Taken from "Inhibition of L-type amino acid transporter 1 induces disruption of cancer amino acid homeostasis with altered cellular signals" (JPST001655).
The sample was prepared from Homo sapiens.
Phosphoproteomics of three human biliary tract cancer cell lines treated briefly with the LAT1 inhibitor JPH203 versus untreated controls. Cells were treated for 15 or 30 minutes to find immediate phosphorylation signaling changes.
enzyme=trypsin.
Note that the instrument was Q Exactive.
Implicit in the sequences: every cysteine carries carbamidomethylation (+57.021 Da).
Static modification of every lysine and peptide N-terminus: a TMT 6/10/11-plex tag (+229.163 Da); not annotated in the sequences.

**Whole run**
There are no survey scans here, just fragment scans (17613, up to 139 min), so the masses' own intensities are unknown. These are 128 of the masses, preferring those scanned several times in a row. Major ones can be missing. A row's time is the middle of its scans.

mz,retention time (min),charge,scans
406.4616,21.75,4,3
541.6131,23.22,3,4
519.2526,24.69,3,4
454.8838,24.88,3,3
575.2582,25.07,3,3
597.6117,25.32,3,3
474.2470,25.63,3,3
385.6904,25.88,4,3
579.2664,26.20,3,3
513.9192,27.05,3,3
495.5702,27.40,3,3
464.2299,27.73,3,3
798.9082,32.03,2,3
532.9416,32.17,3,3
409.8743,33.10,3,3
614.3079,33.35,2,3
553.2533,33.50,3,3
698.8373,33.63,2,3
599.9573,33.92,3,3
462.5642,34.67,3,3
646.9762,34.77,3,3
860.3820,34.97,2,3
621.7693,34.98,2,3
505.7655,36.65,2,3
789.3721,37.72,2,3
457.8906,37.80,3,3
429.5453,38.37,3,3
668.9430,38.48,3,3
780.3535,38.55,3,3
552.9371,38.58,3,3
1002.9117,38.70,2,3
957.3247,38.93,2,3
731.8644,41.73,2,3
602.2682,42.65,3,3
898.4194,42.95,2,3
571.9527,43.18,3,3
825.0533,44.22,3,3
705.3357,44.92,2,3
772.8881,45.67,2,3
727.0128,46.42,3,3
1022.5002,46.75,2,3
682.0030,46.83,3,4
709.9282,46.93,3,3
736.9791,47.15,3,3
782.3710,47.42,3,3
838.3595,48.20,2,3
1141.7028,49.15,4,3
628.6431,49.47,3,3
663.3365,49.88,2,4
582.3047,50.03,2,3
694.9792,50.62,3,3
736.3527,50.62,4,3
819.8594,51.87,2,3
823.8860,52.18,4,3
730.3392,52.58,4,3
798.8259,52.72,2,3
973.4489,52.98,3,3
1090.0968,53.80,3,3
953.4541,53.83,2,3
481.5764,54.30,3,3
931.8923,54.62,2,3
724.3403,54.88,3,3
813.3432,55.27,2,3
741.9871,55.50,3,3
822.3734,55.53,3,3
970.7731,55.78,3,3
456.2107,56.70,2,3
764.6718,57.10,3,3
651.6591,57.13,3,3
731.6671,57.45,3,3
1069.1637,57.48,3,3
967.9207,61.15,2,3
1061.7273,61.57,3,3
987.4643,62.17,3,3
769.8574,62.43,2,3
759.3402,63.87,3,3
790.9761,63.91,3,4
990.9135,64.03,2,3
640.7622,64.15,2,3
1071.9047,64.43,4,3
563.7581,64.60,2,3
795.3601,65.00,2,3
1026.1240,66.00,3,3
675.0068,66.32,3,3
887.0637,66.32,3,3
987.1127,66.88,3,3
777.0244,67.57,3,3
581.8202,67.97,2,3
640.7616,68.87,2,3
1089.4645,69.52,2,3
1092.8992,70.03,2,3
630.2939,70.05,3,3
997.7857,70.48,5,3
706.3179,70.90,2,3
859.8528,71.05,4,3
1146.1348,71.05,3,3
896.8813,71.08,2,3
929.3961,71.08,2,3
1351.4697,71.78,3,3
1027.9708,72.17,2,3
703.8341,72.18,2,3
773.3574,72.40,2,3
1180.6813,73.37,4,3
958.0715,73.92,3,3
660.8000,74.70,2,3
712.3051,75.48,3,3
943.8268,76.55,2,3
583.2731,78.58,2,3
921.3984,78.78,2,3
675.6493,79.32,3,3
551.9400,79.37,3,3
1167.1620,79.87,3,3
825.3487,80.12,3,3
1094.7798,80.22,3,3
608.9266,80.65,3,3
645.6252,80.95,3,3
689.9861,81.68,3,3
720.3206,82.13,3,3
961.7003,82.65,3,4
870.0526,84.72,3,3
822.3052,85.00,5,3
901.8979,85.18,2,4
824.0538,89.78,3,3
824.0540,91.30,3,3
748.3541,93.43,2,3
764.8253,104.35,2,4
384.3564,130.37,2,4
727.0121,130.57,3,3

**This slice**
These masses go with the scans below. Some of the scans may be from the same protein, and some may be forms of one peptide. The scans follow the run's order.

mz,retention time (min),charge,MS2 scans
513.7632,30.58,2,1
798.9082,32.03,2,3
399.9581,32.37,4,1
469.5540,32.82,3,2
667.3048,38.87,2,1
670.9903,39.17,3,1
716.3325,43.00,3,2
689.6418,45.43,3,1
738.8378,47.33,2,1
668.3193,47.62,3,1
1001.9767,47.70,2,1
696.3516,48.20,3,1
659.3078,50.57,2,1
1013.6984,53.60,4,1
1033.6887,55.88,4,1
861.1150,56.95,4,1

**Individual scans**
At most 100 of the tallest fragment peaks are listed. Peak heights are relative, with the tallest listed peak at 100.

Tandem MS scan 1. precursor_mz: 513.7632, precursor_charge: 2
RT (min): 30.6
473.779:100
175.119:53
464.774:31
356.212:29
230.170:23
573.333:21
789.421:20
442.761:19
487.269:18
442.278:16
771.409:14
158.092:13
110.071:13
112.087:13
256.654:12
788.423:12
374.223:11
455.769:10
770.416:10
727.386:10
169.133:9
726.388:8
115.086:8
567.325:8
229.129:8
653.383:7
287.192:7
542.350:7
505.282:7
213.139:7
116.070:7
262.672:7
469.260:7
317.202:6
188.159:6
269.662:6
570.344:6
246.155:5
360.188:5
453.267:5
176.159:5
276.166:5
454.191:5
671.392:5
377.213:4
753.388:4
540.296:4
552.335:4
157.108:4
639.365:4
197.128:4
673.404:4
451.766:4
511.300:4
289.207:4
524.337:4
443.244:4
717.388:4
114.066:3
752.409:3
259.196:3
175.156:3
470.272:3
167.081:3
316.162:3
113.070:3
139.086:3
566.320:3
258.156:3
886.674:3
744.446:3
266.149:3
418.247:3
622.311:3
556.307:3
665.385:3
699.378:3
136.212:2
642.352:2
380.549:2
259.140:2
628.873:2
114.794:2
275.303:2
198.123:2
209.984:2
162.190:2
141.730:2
Possible sequences:
- GS[+79.9663]PVTTR, probability 0.99
What each peak is:
imm. R-NH3 112.087
y1-H2O 157.108
y1-NH3 158.092
y1 175.119
whole tag 230.170
y2-H2O 258.156
y2-NH3 259.140
a1 259.196
y2 276.166
b1 287.192
b2-H3PO4 356.212
y3-NH3 360.188
y3 377.213
b3-H3PO4 453.267
b2 454.191
precursor-H3PO4++ 464.774
b4-H3PO4 552.335
y5-NH3 556.307
y5 573.333
y6-H3PO4 642.352
b5-H3PO4 653.383

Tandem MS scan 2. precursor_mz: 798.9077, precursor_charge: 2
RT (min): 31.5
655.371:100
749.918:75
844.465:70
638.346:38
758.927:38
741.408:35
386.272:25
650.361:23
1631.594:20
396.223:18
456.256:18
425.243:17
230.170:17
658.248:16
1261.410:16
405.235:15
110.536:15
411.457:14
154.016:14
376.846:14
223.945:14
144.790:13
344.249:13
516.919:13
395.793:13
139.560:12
Possible sequences:
- REGT[+79.9663]PPPPPPSR, probability 0.90
What each peak is:
whole tag 230.170
b1 386.272
b6-H3PO4++ 425.243
y4 456.256
y6 650.361
b4-H3PO4 655.371
precursor-H3PO4++ 749.918
y8 844.465

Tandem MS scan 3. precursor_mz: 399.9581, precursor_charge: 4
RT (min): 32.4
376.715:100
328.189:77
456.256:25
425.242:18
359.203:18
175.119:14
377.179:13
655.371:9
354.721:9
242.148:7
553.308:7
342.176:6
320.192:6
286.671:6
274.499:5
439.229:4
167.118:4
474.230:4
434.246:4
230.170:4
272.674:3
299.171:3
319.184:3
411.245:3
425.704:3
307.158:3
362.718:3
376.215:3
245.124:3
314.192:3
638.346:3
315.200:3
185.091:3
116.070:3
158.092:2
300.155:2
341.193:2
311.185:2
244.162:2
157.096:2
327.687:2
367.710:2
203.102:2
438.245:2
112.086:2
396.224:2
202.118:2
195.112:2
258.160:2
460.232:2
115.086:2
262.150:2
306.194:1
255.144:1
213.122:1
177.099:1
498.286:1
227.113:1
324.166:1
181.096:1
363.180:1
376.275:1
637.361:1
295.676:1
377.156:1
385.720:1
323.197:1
Possible sequences:
- REGT[+79.9663]PPPPPPSR, probability 0.99
What each peak is:
imm. R-NH3 112.086
PS-CO internal 157.096
y1-NH3 158.092
PP-CO internal 167.118
y1 175.119
PS internal 185.091
PP internal 195.112
whole tag 230.170
y2-NH3 245.124
b2++ 258.160
y2 262.150
b3++ 286.671
b4-H3PO4++ 328.189
y3-H2O 341.193
y3-NH3 342.176
y3 359.203
b5-H3PO4++ 376.715
b4++ 377.179
b6-H3PO4++ 425.242
b5++ 425.704
y4-H2O 438.245
y4-NH3 439.229
y4 456.256
b6++ 474.230
b2-NH3 498.286
y5 553.308
b4-H3PO4 655.371

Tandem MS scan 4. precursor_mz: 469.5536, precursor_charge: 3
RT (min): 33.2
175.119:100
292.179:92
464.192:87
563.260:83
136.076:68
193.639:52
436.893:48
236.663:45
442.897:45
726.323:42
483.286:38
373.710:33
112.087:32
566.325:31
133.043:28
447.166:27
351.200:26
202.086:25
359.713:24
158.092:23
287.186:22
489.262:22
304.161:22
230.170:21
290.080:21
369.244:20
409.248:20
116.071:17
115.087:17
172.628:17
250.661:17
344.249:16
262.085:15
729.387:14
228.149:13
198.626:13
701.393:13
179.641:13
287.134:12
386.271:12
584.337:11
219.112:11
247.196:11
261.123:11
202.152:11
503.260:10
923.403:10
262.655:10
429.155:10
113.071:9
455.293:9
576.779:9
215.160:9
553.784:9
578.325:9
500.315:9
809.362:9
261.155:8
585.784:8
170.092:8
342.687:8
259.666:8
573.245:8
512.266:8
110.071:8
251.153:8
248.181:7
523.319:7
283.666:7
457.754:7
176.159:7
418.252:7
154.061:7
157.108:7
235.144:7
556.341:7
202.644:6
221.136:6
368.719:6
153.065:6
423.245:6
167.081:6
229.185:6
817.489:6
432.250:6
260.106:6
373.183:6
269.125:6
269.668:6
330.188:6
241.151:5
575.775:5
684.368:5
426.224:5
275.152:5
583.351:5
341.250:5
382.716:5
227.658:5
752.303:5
Possible sequences:
- RNT[+79.9663]YVCER, probability 0.99
What each peak is:
imm. R-NH3 112.087
imm. C(cam) 133.043
imm. Y 136.076
y1-H2O 157.108
y1-NH3 158.092
y1 175.119
b1++ 193.639
whole tag 230.170
b2++ 250.661
VC internal 260.106
CE-CO internal 262.085
y2-NH3 287.134
CE internal 290.080
b3-H3PO4++ 292.179
y2 304.161
b4-H3PO4++ 373.710
b1 386.271
b5-H3PO4++ 423.245
precursor-H3PO4+++ 436.893
y3-NH3 447.166
y3 464.192
b2-NH3 483.286
b2 500.315
b6-H3PO4++ 503.260
y4 563.260
b3-H3PO4 583.351
y5 726.323
y6-H3PO4 809.362
y7-H3PO4 923.403

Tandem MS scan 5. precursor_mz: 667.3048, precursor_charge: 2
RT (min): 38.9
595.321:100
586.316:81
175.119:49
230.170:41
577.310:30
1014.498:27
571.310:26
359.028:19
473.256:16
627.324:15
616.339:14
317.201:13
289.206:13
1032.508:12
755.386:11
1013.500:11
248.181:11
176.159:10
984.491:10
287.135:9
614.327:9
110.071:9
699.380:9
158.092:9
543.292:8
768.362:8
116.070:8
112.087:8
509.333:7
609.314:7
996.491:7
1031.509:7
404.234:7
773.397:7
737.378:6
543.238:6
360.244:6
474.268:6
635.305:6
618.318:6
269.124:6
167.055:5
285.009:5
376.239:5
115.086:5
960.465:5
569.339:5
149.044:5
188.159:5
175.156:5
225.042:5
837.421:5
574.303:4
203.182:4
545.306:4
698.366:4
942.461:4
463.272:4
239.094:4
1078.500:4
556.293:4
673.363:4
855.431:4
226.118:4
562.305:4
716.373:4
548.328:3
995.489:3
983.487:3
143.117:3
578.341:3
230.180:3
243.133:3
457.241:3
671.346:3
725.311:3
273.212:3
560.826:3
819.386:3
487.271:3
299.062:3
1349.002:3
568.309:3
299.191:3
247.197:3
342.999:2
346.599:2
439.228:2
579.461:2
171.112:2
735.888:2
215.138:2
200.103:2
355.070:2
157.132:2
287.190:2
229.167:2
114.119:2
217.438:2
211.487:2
Possible sequences:
- SSS[+79.9663]M[+15.9949]AAGLER, probability 0.98
What each peak is:
imm. R-NH3 112.087
y1-NH3 158.092
y1 175.119
whole tag 230.170
y2-NH3 287.135
a1 289.206
b1 317.201
a2 376.239
b2 404.234
y4-NH3 457.241
b3-H3PO4 473.256
y4 474.268
a3 543.238
y5 545.306
y6 616.339
precursor-H3PO4++ 618.318
precursor-CH4SO++ 635.305
y7-CH4SO 699.380
b5-CH4SO 725.311
b7-H3PO4 819.386

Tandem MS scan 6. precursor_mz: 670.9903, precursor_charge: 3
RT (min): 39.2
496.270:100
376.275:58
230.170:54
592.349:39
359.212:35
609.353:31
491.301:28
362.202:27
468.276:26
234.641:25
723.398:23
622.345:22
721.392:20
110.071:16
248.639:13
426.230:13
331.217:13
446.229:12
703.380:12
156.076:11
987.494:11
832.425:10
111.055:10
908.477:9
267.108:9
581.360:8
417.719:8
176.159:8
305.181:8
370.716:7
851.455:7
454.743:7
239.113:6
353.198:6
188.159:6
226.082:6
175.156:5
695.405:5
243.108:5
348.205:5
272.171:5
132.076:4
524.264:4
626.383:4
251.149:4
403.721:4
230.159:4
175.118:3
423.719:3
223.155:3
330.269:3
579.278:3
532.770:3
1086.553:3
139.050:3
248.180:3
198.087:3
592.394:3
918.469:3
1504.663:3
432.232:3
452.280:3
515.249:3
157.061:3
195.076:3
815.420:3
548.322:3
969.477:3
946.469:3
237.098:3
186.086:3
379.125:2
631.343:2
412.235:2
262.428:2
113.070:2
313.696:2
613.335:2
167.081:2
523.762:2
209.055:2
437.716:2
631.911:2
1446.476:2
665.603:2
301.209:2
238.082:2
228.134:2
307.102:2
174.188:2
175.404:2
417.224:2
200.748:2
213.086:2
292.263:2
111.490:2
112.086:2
Possible sequences:
- EHLNQGSS[+79.9663]QETDK, probability 0.55
- EHLNQGS[+79.9663]SQETDK, probability 0.40
These differ only in where the modification sits.
What each peak is under the best match:
imm. H 110.071
QG internal 186.086
HL-CO internal 223.155
LN internal 228.134
whole tag 230.170
NQ internal 243.108
b2++ 248.639
HL internal 251.149
b3++ 305.181
a1 331.217
b4-H2O++ 353.198
b1 359.212
b4++ 362.202
y1 376.275
b5-H2O++ 417.224
b5-NH3++ 417.719
b5++ 426.230
b6-NH3++ 446.229
b6++ 454.743
a2 468.276
y2 491.301
b2 496.270
b8-H3PO4++ 532.770
a3 581.360
y3 592.349
b3 609.353
a4 695.405
y4-H2O 703.380
y4 721.392
b4 723.398
y5-NH3 832.425
b5 851.455
b6 908.477
y6-H3PO4 918.469

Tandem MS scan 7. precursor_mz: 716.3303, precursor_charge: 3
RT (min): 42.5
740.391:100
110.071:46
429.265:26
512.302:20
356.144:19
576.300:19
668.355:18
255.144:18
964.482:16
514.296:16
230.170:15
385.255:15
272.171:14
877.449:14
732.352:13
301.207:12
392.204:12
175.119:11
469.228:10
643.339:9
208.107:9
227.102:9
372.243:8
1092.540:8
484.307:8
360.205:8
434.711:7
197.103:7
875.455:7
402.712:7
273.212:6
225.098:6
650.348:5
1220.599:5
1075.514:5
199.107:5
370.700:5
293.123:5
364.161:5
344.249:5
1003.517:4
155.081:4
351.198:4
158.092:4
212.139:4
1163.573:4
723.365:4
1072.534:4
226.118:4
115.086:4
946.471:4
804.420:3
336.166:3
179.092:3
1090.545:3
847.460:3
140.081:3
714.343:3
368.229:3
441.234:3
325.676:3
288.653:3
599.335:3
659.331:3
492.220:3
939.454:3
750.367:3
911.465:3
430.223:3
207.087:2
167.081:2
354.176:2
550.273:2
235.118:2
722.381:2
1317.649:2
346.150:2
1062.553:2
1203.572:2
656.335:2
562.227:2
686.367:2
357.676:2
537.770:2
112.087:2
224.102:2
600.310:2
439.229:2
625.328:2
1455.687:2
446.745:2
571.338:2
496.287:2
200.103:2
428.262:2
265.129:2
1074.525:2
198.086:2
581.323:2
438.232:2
Possible sequences:
- AAGM[+15.9949]SS[+79.9663]PGAQSHPEELPR, probability 0.80
- AAGM[+15.9949]S[+79.9663]SPGAQSHPEELPR, probability 0.20
These differ only in where the modification sits.
What each peak is under the best match:
imm. H 110.071
imm. R-NH3 112.087
PG internal 155.081
y1-NH3 158.092
y1 175.119
SH-CO internal 197.103
PE-CO internal 199.107
AQ internal 200.103
SH-H2O internal 207.087
SH internal 225.098
PGA internal 226.118
PE internal 227.102
whole tag 230.170
HP internal 235.118
y2-NH3 255.144
y2 272.171
a1 273.212
b1 301.207
a2 344.249
HPE-H2O internal 346.150
PGAQ internal 354.176
PEE internal 356.144
HPE internal 364.161
y3-NH3 368.229
y6++ 370.700
b2 372.243
y3 385.255
b3 429.265
y7-H2O++ 430.223
y7++ 439.229
PEEL internal 469.228
y4-H2O 496.287
b4-CH4SO 512.302
y4 514.296
y9-H2O++ 537.770
b4 576.300
b5-CH4SO 599.335
y5-H2O 625.328
y5 643.339
y12++ 659.331
y6-H2O 722.381
y6-NH3 723.365
b6-H3PO4 732.352
y6 740.391
y7 877.449
y8-H2O 946.471
y8 964.482
y9-H2O 1074.525
y9-NH3 1075.514
y9 1092.540
y10 1163.573
y11-NH3 1203.572
y11 1220.599
y12 1317.649

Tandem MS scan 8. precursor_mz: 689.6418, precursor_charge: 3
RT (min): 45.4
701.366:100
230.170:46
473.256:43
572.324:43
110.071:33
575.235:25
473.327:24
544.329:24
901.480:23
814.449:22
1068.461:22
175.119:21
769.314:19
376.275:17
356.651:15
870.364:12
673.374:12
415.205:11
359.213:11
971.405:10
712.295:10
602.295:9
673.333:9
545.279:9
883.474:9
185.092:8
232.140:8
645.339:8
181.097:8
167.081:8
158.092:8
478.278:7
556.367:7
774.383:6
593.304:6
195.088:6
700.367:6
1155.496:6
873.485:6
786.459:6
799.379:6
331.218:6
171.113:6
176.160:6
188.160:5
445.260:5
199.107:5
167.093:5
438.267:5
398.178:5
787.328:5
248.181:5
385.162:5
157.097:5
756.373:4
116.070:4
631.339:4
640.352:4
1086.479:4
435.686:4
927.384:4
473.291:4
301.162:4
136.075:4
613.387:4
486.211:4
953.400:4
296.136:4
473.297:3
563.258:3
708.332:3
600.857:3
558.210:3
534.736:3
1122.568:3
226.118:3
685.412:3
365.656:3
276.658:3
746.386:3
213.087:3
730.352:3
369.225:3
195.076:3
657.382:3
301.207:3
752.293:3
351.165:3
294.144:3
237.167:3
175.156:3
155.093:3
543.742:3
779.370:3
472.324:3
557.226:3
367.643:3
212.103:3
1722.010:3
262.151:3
Possible sequences:
- ENVELSPTTGHCNS[+79.9663]GR, probability 0.99
What each peak is:
imm. H 110.071
SP-CO internal 157.097
y1-NH3 158.092
SP-H2O internal 167.081
GH-CO internal 167.093
PT-CO internal 171.113
y1 175.119
PT-H2O internal 181.097
SP internal 185.092
GH internal 195.088
PT internal 199.107
whole tag 230.170
y2 232.140
TGH internal 296.136
y3-H3PO4 301.162
a1 331.218
y6-H3PO4++ 356.651
b1 359.213
y7-H3PO4++ 385.162
y4-H3PO4 415.205
y8-H3PO4++ 435.686
a2 445.260
b2 473.256
y9-H3PO4++ 486.211
y10-H3PO4++ 534.736
a3 544.329
b3 572.324
y5-H3PO4 575.235
a4 673.374
b4 701.366
y6-H3PO4 712.295
y7-H3PO4 769.314
a5 786.459
b5 814.449
y8-H3PO4 870.364
a6 873.485
b6-H2O 883.474
b6 901.480
y9-H3PO4 971.405
y10-H3PO4 1068.461
y11-H3PO4 1155.496

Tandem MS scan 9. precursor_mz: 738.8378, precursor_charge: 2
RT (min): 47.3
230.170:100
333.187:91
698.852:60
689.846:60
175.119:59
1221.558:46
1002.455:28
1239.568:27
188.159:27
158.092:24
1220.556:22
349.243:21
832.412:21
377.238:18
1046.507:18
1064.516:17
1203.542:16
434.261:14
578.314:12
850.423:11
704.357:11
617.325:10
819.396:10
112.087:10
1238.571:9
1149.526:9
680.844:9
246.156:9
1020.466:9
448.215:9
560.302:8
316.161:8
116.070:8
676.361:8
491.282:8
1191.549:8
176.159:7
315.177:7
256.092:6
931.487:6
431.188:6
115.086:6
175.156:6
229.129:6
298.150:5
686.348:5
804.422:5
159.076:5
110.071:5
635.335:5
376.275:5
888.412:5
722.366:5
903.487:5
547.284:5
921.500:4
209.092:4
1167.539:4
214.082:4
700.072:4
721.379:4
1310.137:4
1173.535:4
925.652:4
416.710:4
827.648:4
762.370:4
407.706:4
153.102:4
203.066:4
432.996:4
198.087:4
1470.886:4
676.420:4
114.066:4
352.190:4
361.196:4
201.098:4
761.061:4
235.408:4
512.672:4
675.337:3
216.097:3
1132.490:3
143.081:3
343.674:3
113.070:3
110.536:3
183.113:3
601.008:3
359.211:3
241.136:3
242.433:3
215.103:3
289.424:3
Possible sequences:
- FGGSGS[+79.9663]QVDSAR, probability 0.50
- FGGS[+79.9663]GSQVDSAR, probability 0.45
These differ only in where the modification sits.
What each peak is under the best match:
imm. R-NH3 112.087
y1-NH3 158.092
SA internal 159.076
y1 175.119
DS internal 203.066
VD internal 215.103
y2-NH3 229.129
whole tag 230.170
y2 246.156
y3-H2O 315.177
y3-NH3 316.161
y3 333.187
a1 349.243
b1 377.238
y4-NH3 431.188
b2 434.261
y4 448.215
b3 491.282
y5 547.284
b4-H2O 560.302
b4 578.314
b5-H2O 617.325
b5 635.335
y6 675.337
precursor-H3PO4++ 689.846
b6-H3PO4 704.357
b7-H3PO4 832.412
y9-H3PO4 888.412
b8-H3PO4 931.487
y11-H3PO4 1002.455
b9-H3PO4 1046.507

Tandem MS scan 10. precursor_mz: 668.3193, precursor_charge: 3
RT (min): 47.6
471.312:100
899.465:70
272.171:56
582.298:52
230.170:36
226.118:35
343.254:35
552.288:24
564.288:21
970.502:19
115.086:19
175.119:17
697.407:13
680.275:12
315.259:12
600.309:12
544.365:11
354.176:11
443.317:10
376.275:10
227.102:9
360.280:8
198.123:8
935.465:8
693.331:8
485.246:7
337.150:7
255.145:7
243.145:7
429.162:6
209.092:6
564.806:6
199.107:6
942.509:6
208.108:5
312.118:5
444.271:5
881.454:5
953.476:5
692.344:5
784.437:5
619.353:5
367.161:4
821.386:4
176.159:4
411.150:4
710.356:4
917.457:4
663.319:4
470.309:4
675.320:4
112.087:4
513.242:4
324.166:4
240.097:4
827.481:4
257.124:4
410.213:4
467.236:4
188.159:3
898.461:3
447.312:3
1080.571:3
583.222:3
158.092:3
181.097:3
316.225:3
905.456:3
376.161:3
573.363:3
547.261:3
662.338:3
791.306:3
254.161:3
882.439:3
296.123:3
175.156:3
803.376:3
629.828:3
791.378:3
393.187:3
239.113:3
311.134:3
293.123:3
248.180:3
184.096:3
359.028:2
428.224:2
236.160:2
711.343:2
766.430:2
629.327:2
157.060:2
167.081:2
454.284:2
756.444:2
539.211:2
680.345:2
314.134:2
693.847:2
Possible sequences:
- LQPESDAPQQPGSS[+79.9663]PR, probability 0.95
What each peak is:
imm. R-NH3 112.087
y1-NH3 158.092
y1 175.119
QP-CO internal 198.123
PE-CO internal 199.107
PE-H2O internal 209.092
QP internal 226.118
PE internal 227.102
whole tag 230.170
y2-H2O 254.161
y2-NH3 255.145
QQ internal 257.124
y2 272.171
PES-H2O internal 296.123
PES internal 314.134
a1 315.259
b1 343.254
PQQ internal 354.176
y4-H3PO4 428.224
PESD internal 429.162
a2 443.317
b2-NH3 454.284
b2 471.312
y5-H3PO4 485.246
y6-H3PO4 582.298
y5 583.222
y6 680.275
b4 697.407
y7-H3PO4 710.356
a5 756.444
b5-H2O 766.430
b5 784.437
y7-NH3 791.306
b6-H2O 881.454
b6-NH3 882.439
b6 899.465
y9-H3PO4 935.465
a7 942.509
b7-NH3 953.476
b7 970.502

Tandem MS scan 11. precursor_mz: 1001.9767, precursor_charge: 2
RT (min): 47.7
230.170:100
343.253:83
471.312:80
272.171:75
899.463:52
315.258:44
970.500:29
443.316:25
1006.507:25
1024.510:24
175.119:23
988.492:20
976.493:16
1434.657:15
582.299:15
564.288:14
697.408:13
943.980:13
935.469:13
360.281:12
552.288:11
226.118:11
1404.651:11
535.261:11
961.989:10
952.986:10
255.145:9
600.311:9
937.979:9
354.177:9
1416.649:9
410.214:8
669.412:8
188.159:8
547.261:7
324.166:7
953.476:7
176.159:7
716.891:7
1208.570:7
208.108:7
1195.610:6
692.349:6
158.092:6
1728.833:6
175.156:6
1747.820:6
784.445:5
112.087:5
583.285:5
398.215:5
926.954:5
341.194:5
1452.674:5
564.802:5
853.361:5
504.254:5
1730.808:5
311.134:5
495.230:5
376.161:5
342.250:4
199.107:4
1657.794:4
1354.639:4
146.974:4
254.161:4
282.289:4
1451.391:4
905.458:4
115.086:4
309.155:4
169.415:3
The same neutral mass as scan 10, at another charge and at about the same time. Shared peaks include scan 10's b1, b2, b4, b5, b6, b7, y1 and y2.
Possible sequences:
- LQPESDAPQQPGSS[+79.9663]PR, probability 0.98
What each peak is:
imm. R-NH3 112.087
y1-NH3 158.092
y1 175.119
QP internal 226.118
whole tag 230.170
y2-H2O 254.161
y2-NH3 255.145
y2 272.171
a1 315.258
y3-H3PO4 341.194
b1 343.253
PQQ internal 354.177
a2 443.316
b2 471.312
y6-H3PO4 582.299
a4 669.412
b4 697.408
b5 784.445
b6 899.463
y9-H3PO4 935.469
precursor-H3PO4++ 952.986
b7-NH3 953.476
b7 970.500
y10-H3PO4 1006.507
b9 1195.610
y12-H3PO4 1208.570
y14-H3PO4 1434.657

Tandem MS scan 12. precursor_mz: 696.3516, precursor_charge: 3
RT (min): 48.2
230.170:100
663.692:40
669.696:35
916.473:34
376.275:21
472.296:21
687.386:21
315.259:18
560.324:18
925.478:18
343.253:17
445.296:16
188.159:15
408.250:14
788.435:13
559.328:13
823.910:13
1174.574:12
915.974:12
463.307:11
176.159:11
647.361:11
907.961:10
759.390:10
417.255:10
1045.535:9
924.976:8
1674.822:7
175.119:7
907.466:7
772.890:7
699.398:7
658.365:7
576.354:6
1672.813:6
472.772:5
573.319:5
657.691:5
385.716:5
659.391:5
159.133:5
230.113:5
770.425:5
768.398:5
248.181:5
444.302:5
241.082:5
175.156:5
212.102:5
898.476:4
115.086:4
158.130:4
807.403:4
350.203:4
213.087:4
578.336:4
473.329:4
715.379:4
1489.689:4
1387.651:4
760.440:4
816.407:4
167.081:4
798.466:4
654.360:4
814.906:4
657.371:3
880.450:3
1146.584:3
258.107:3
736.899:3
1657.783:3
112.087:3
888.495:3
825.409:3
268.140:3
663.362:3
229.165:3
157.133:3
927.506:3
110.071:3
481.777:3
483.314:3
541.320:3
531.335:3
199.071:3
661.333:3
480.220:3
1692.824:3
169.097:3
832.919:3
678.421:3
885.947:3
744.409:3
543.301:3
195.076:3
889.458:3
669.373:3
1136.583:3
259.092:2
Possible sequences:
- IESQTQEEVRDS[+79.9663]K, probability 0.99
What each peak is:
imm. R-NH3 112.087
whole tag 230.170
a1 315.259
b1 343.253
y1 376.275
y5-H3PO4++ 408.250
a2 444.302
y2-H3PO4 445.296
b2 472.296
y6-H3PO4++ 472.772
a3 531.335
b3-H2O 541.320
b3 559.328
y3-H3PO4 560.324
a4 659.391
precursor-H3PO4+++ 663.692
b4-H2O 669.373
b4 687.386
b10++ 715.379
y11-H3PO4++ 759.390
a5 760.440
b5-H2O 770.425
b11++ 772.890
b5 788.435
b12-H3PO4++ 807.403
y12-H3PO4++ 823.910
b6-H2O 898.476
b7 1045.535
a8 1146.584
b8 1174.574

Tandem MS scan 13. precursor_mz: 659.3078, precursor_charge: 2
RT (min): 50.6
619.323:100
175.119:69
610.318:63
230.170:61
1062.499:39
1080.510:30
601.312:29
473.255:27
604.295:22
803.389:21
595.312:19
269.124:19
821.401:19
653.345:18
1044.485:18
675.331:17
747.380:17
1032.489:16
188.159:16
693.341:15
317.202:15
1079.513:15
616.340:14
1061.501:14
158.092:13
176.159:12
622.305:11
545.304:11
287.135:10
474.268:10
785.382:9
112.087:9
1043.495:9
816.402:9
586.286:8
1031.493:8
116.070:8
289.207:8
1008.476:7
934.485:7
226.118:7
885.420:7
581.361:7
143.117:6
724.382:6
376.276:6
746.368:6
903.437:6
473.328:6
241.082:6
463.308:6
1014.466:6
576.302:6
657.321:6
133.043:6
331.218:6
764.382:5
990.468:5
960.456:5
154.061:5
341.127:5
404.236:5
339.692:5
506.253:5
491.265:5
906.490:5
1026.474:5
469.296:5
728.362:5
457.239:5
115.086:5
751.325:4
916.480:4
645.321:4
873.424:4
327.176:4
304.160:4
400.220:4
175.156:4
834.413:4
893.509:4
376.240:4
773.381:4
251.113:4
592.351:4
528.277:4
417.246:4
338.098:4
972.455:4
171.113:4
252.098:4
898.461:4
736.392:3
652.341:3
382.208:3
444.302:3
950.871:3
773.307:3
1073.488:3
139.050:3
Compared with scan 5, this peptide measures about 15.99 Da lighter. Shared peaks include scan 5's b1, b2, y1, y4, y5 and y6.
Possible sequences:
- SSS[+79.9663]MAAGLER, probability 0.85
- SS[+79.9663]SMAAGLER, probability 0.10
These differ only in where the modification sits.
What each peak is under the best match:
imm. R-NH3 112.087
y1-NH3 158.092
y1 175.119
whole tag 230.170
y2-NH3 287.135
a1 289.207
y2 304.160
b1 317.202
a2 376.240
y3-NH3 400.220
b2 404.236
y3 417.246
y4-NH3 457.239
b3-H3PO4 473.255
y4 474.268
y5-NH3 528.277
y5 545.304
b4-H3PO4 604.295
precursor-H3PO4++ 610.318
y6 616.340
b5-H3PO4 675.331
b6-H3PO4 746.368
y7 747.380
b5 773.307
b7-H3PO4 803.389
y8-H3PO4 816.402
y9-H3PO4 903.437
b8-H3PO4 916.480

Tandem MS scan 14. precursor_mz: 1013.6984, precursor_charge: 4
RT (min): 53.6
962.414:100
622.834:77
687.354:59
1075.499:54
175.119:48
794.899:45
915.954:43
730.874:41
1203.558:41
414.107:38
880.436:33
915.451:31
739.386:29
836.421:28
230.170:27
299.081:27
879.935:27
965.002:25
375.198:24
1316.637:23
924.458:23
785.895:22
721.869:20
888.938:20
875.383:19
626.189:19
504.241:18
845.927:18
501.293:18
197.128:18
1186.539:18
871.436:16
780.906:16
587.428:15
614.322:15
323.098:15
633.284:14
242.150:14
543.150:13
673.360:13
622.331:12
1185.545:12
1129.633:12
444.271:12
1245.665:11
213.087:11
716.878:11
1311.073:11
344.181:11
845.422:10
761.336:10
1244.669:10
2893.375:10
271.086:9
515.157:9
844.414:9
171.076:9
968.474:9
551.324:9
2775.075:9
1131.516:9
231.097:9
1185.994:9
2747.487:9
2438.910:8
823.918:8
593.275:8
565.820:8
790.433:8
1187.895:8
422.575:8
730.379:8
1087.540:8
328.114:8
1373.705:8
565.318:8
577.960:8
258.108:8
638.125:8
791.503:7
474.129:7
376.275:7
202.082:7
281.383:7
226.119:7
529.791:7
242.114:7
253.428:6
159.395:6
Possible sequences:
- KGNENQDESQTSASSCDET[+79.9663]EIQISNQEEAER, probability 0.25
- KGNENQDESQTSASS[+79.9663]CDETEIQISNQEEAER, probability 0.25
- KGNENQDESQTSAS[+79.9663]SCDETEIQISNQEEAER, probability 0.20
- KGNENQDES[+79.9663]QTSASSCDETEIQISNQEEAER, probability 0.10
These differ only in where the modification sits.
What each peak is under the best match:
y1 175.119
SN internal 202.082
whole tag 230.170
IQ internal 242.150
QE internal 258.108
y3 375.198
b4++ 444.271
b5++ 501.293
y4 504.241
b6++ 565.318
b6++ isotope 565.820
b1 587.428
y10-H2O++ 593.275
b7-NH3++ 614.322
b7++ 622.834
y5 633.284
b8++ 687.354
b9-H2O++ 721.869
b9++ 730.874
y6 761.336
b10-H2O++ 785.895
b10++ 794.899
b11-H2O++ 836.421
b11++ 845.422
b11++ isotope 845.927
y7 875.383
b12-H2O++ 879.935
b12-NH3++ 880.436
b12++ 888.938
b13-H2O++ 915.451
b13-NH3++ 915.954
b13++ 924.458
y8 962.414
y9 1075.499
b6 1129.633
y10-H2O 1185.545
y10-NH3 1186.539
y10 1203.558
b7 1244.669
b7 isotope 1245.665
y11 1316.637
b8 1373.705

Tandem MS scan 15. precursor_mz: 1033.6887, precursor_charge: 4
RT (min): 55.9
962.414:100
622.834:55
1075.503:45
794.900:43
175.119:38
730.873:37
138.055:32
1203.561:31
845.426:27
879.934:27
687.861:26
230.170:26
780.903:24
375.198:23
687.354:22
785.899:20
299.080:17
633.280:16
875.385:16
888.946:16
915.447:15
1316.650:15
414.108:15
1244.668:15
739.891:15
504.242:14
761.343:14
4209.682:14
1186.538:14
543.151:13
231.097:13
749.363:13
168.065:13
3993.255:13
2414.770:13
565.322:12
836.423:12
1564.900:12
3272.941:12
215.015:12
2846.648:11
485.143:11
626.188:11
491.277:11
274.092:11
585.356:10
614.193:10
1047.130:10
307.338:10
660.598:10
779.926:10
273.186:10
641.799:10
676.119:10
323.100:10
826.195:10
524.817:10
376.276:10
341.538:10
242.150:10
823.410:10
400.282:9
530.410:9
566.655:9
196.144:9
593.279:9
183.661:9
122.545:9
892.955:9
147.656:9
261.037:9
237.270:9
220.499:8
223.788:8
Possible sequences:
- KGNENQDESQTSAS[+79.9663]S[+79.9663]CDETEIQISNQEEAER, probability 0.20
- KGNENQDESQTS[+79.9663]ASS[+79.9663]CDETEIQISNQEEAER, probability 0.15
- KGNENQDESQTSASS[+79.9663]CDET[+79.9663]EIQISNQEEAER, probability 0.10
- KGNENQDESQTS[+79.9663]ASSCDET[+79.9663]EIQISNQEEAER, probability 0.10
These differ only in where the modification sits.
What each peak is under the best match:
y1 175.119
whole tag 230.170
ET internal 231.097
IQ internal 242.150
y3 375.198
y4 504.242
b6++ 565.322
y10-H2O++ 593.279
b7++ 622.834
y5 633.280
b8++ 687.354
b8++ isotope 687.861
b9++ 730.873
y6 761.343
b10-H2O++ 785.899
b10++ 794.900
b11-H2O++ 836.423
b11++ 845.426
y7 875.385
b12-H2O++ 879.934
b12++ 888.946
b13-H2O++ 915.447
y8 962.414
y9 1075.503
y10-NH3 1186.538
y10 1203.561
b7 1244.668
y11 1316.650

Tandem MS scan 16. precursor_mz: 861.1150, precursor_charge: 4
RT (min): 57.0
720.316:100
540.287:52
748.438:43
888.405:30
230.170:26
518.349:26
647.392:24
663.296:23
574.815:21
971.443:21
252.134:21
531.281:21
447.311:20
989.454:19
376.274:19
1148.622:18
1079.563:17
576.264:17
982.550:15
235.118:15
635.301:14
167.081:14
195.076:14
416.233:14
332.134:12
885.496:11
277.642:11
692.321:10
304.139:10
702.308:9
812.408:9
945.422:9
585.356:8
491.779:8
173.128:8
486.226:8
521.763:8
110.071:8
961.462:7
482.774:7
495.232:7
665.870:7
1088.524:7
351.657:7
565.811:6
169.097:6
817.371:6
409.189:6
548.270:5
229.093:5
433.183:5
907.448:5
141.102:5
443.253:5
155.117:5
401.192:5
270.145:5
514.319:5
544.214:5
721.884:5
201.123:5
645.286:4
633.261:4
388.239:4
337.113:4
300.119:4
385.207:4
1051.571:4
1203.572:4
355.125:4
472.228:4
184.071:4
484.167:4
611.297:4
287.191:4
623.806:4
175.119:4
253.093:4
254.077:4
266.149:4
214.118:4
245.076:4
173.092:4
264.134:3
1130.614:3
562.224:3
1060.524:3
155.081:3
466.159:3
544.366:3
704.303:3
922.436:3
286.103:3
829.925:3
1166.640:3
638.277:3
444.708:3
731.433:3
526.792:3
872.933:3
Possible sequences:
- GECSGPATVNNS[+79.9663]S[+79.9663]DTESIPS[+79.9663]PHTEAAK, probability 0.20
- GECSGPATVNNSS[+79.9663]DTES[+79.9663]IPS[+79.9663]PHTEAAK, probability 0.15
- GECSGPATVNNS[+79.9663]SDTES[+79.9663]IPS[+79.9663]PHTEAAK, probability 0.15
- GECSGPATVNNS[+79.9663]SDT[+79.9663]ESIPS[+79.9663]PHTEAAK, probability 0.15
These differ only in where the modification sits.
What each peak is under the best match:
imm. H 110.071
PA-CO internal 141.102
GP internal 155.081
PA internal 169.097
AT internal 173.092
TV-CO internal 173.128
TV internal 201.123
VN internal 214.118
NN internal 229.093
whole tag 230.170
PH internal 235.118
PAT-H2O internal 252.134
PAT internal 270.145
b1 287.191
y1 376.274
a2 388.239
b2 416.233
y6++ 443.253
y2 447.311
y7-H2O++ 482.774
y7++ 491.779
y3 518.349
a3 548.270
y9-H3PO4++ 574.815
b3 576.264
y9++ 623.806
a4 635.301
b4-H2O 645.286
y4 647.392
b4 663.296
a5 692.321
b5-H2O 702.308
b5 720.316
y5 748.438
b6 817.371
y6 885.496
b7 888.405
a8 961.462
b8-H2O 971.443
y7 982.550
b8 989.454
y8-H3PO4 1051.571
a9 1060.524
b9 1088.524
y9-H3PO4 1148.622

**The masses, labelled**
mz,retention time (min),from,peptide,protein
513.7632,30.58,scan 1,GS[+79.9663]PVTTR,NCOR2
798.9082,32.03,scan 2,REGT[+79.9663]PPPPPPSR,NCOR2
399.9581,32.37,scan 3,REGT[+79.9663]PPPPPPSR,NCOR2
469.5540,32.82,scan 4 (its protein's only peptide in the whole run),RNT[+79.9663]YVCER,MARK1 (rests on one peptide)
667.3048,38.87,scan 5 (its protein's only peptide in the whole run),SSS[+79.9663]M[+15.9949]AAGLER,BAIAP2 (rests on one peptide)
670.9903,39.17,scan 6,EHLNQGSS[+79.9663]QETDK (site uncertain),SCG2
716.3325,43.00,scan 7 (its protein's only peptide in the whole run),AAGM[+15.9949]SS[+79.9663]PGAQSHPEELPR (site uncertain),MYO9B (rests on one peptide)
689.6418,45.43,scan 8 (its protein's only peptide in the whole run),ENVELSPTTGHCNS[+79.9663]GR,NF1 (rests on one peptide)
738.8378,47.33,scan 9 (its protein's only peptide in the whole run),FGGSGS[+79.9663]QVDSAR (site uncertain),PSMD2 (rests on one peptide)
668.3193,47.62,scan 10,LQPESDAPQQPGSS[+79.9663]PR,NCOR2
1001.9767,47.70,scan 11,LQPESDAPQQPGSS[+79.9663]PR,NCOR2
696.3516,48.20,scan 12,IESQTQEEVRDS[+79.9663]K,SCG2
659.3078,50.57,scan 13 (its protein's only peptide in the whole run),SSS[+79.9663]MAAGLER (site uncertain),BAIAP2 (rests on one peptide)
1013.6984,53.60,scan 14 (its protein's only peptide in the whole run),KGNENQDESQTSASSCDET[+79.9663]EIQISNQEEAER (site uncertain),NUSAP1 (rests on one peptide)
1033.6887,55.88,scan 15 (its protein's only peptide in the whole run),KGNENQDESQTSAS[+79.9663]S[+79.9663]CDETEIQISNQEEAER (only a guess),"NUSAP1, if the peptide is right (rests on one peptide)"
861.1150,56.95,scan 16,GECSGPATVNNS[+79.9663]S[+79.9663]DTESIPS[+79.9663]PHTEAAK (only a guess),"NCOR2, if the peptide is right"

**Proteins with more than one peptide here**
- Scans 1, 2, 3, 10 and 11: 3 peptides of Nuclear receptor corepressor 2 (NCOR2, Q9Y618). These scans cover residues 1005-1020, 1380-1391 and 1557-1563 of its 2514 residues. Scan 16 may belong here too.
- Scans 6 and 12: 2 peptides of Secretogranin-2 (SCG2, P13521). These scans cover residues 257-269 and 549-561 of its 617 residues.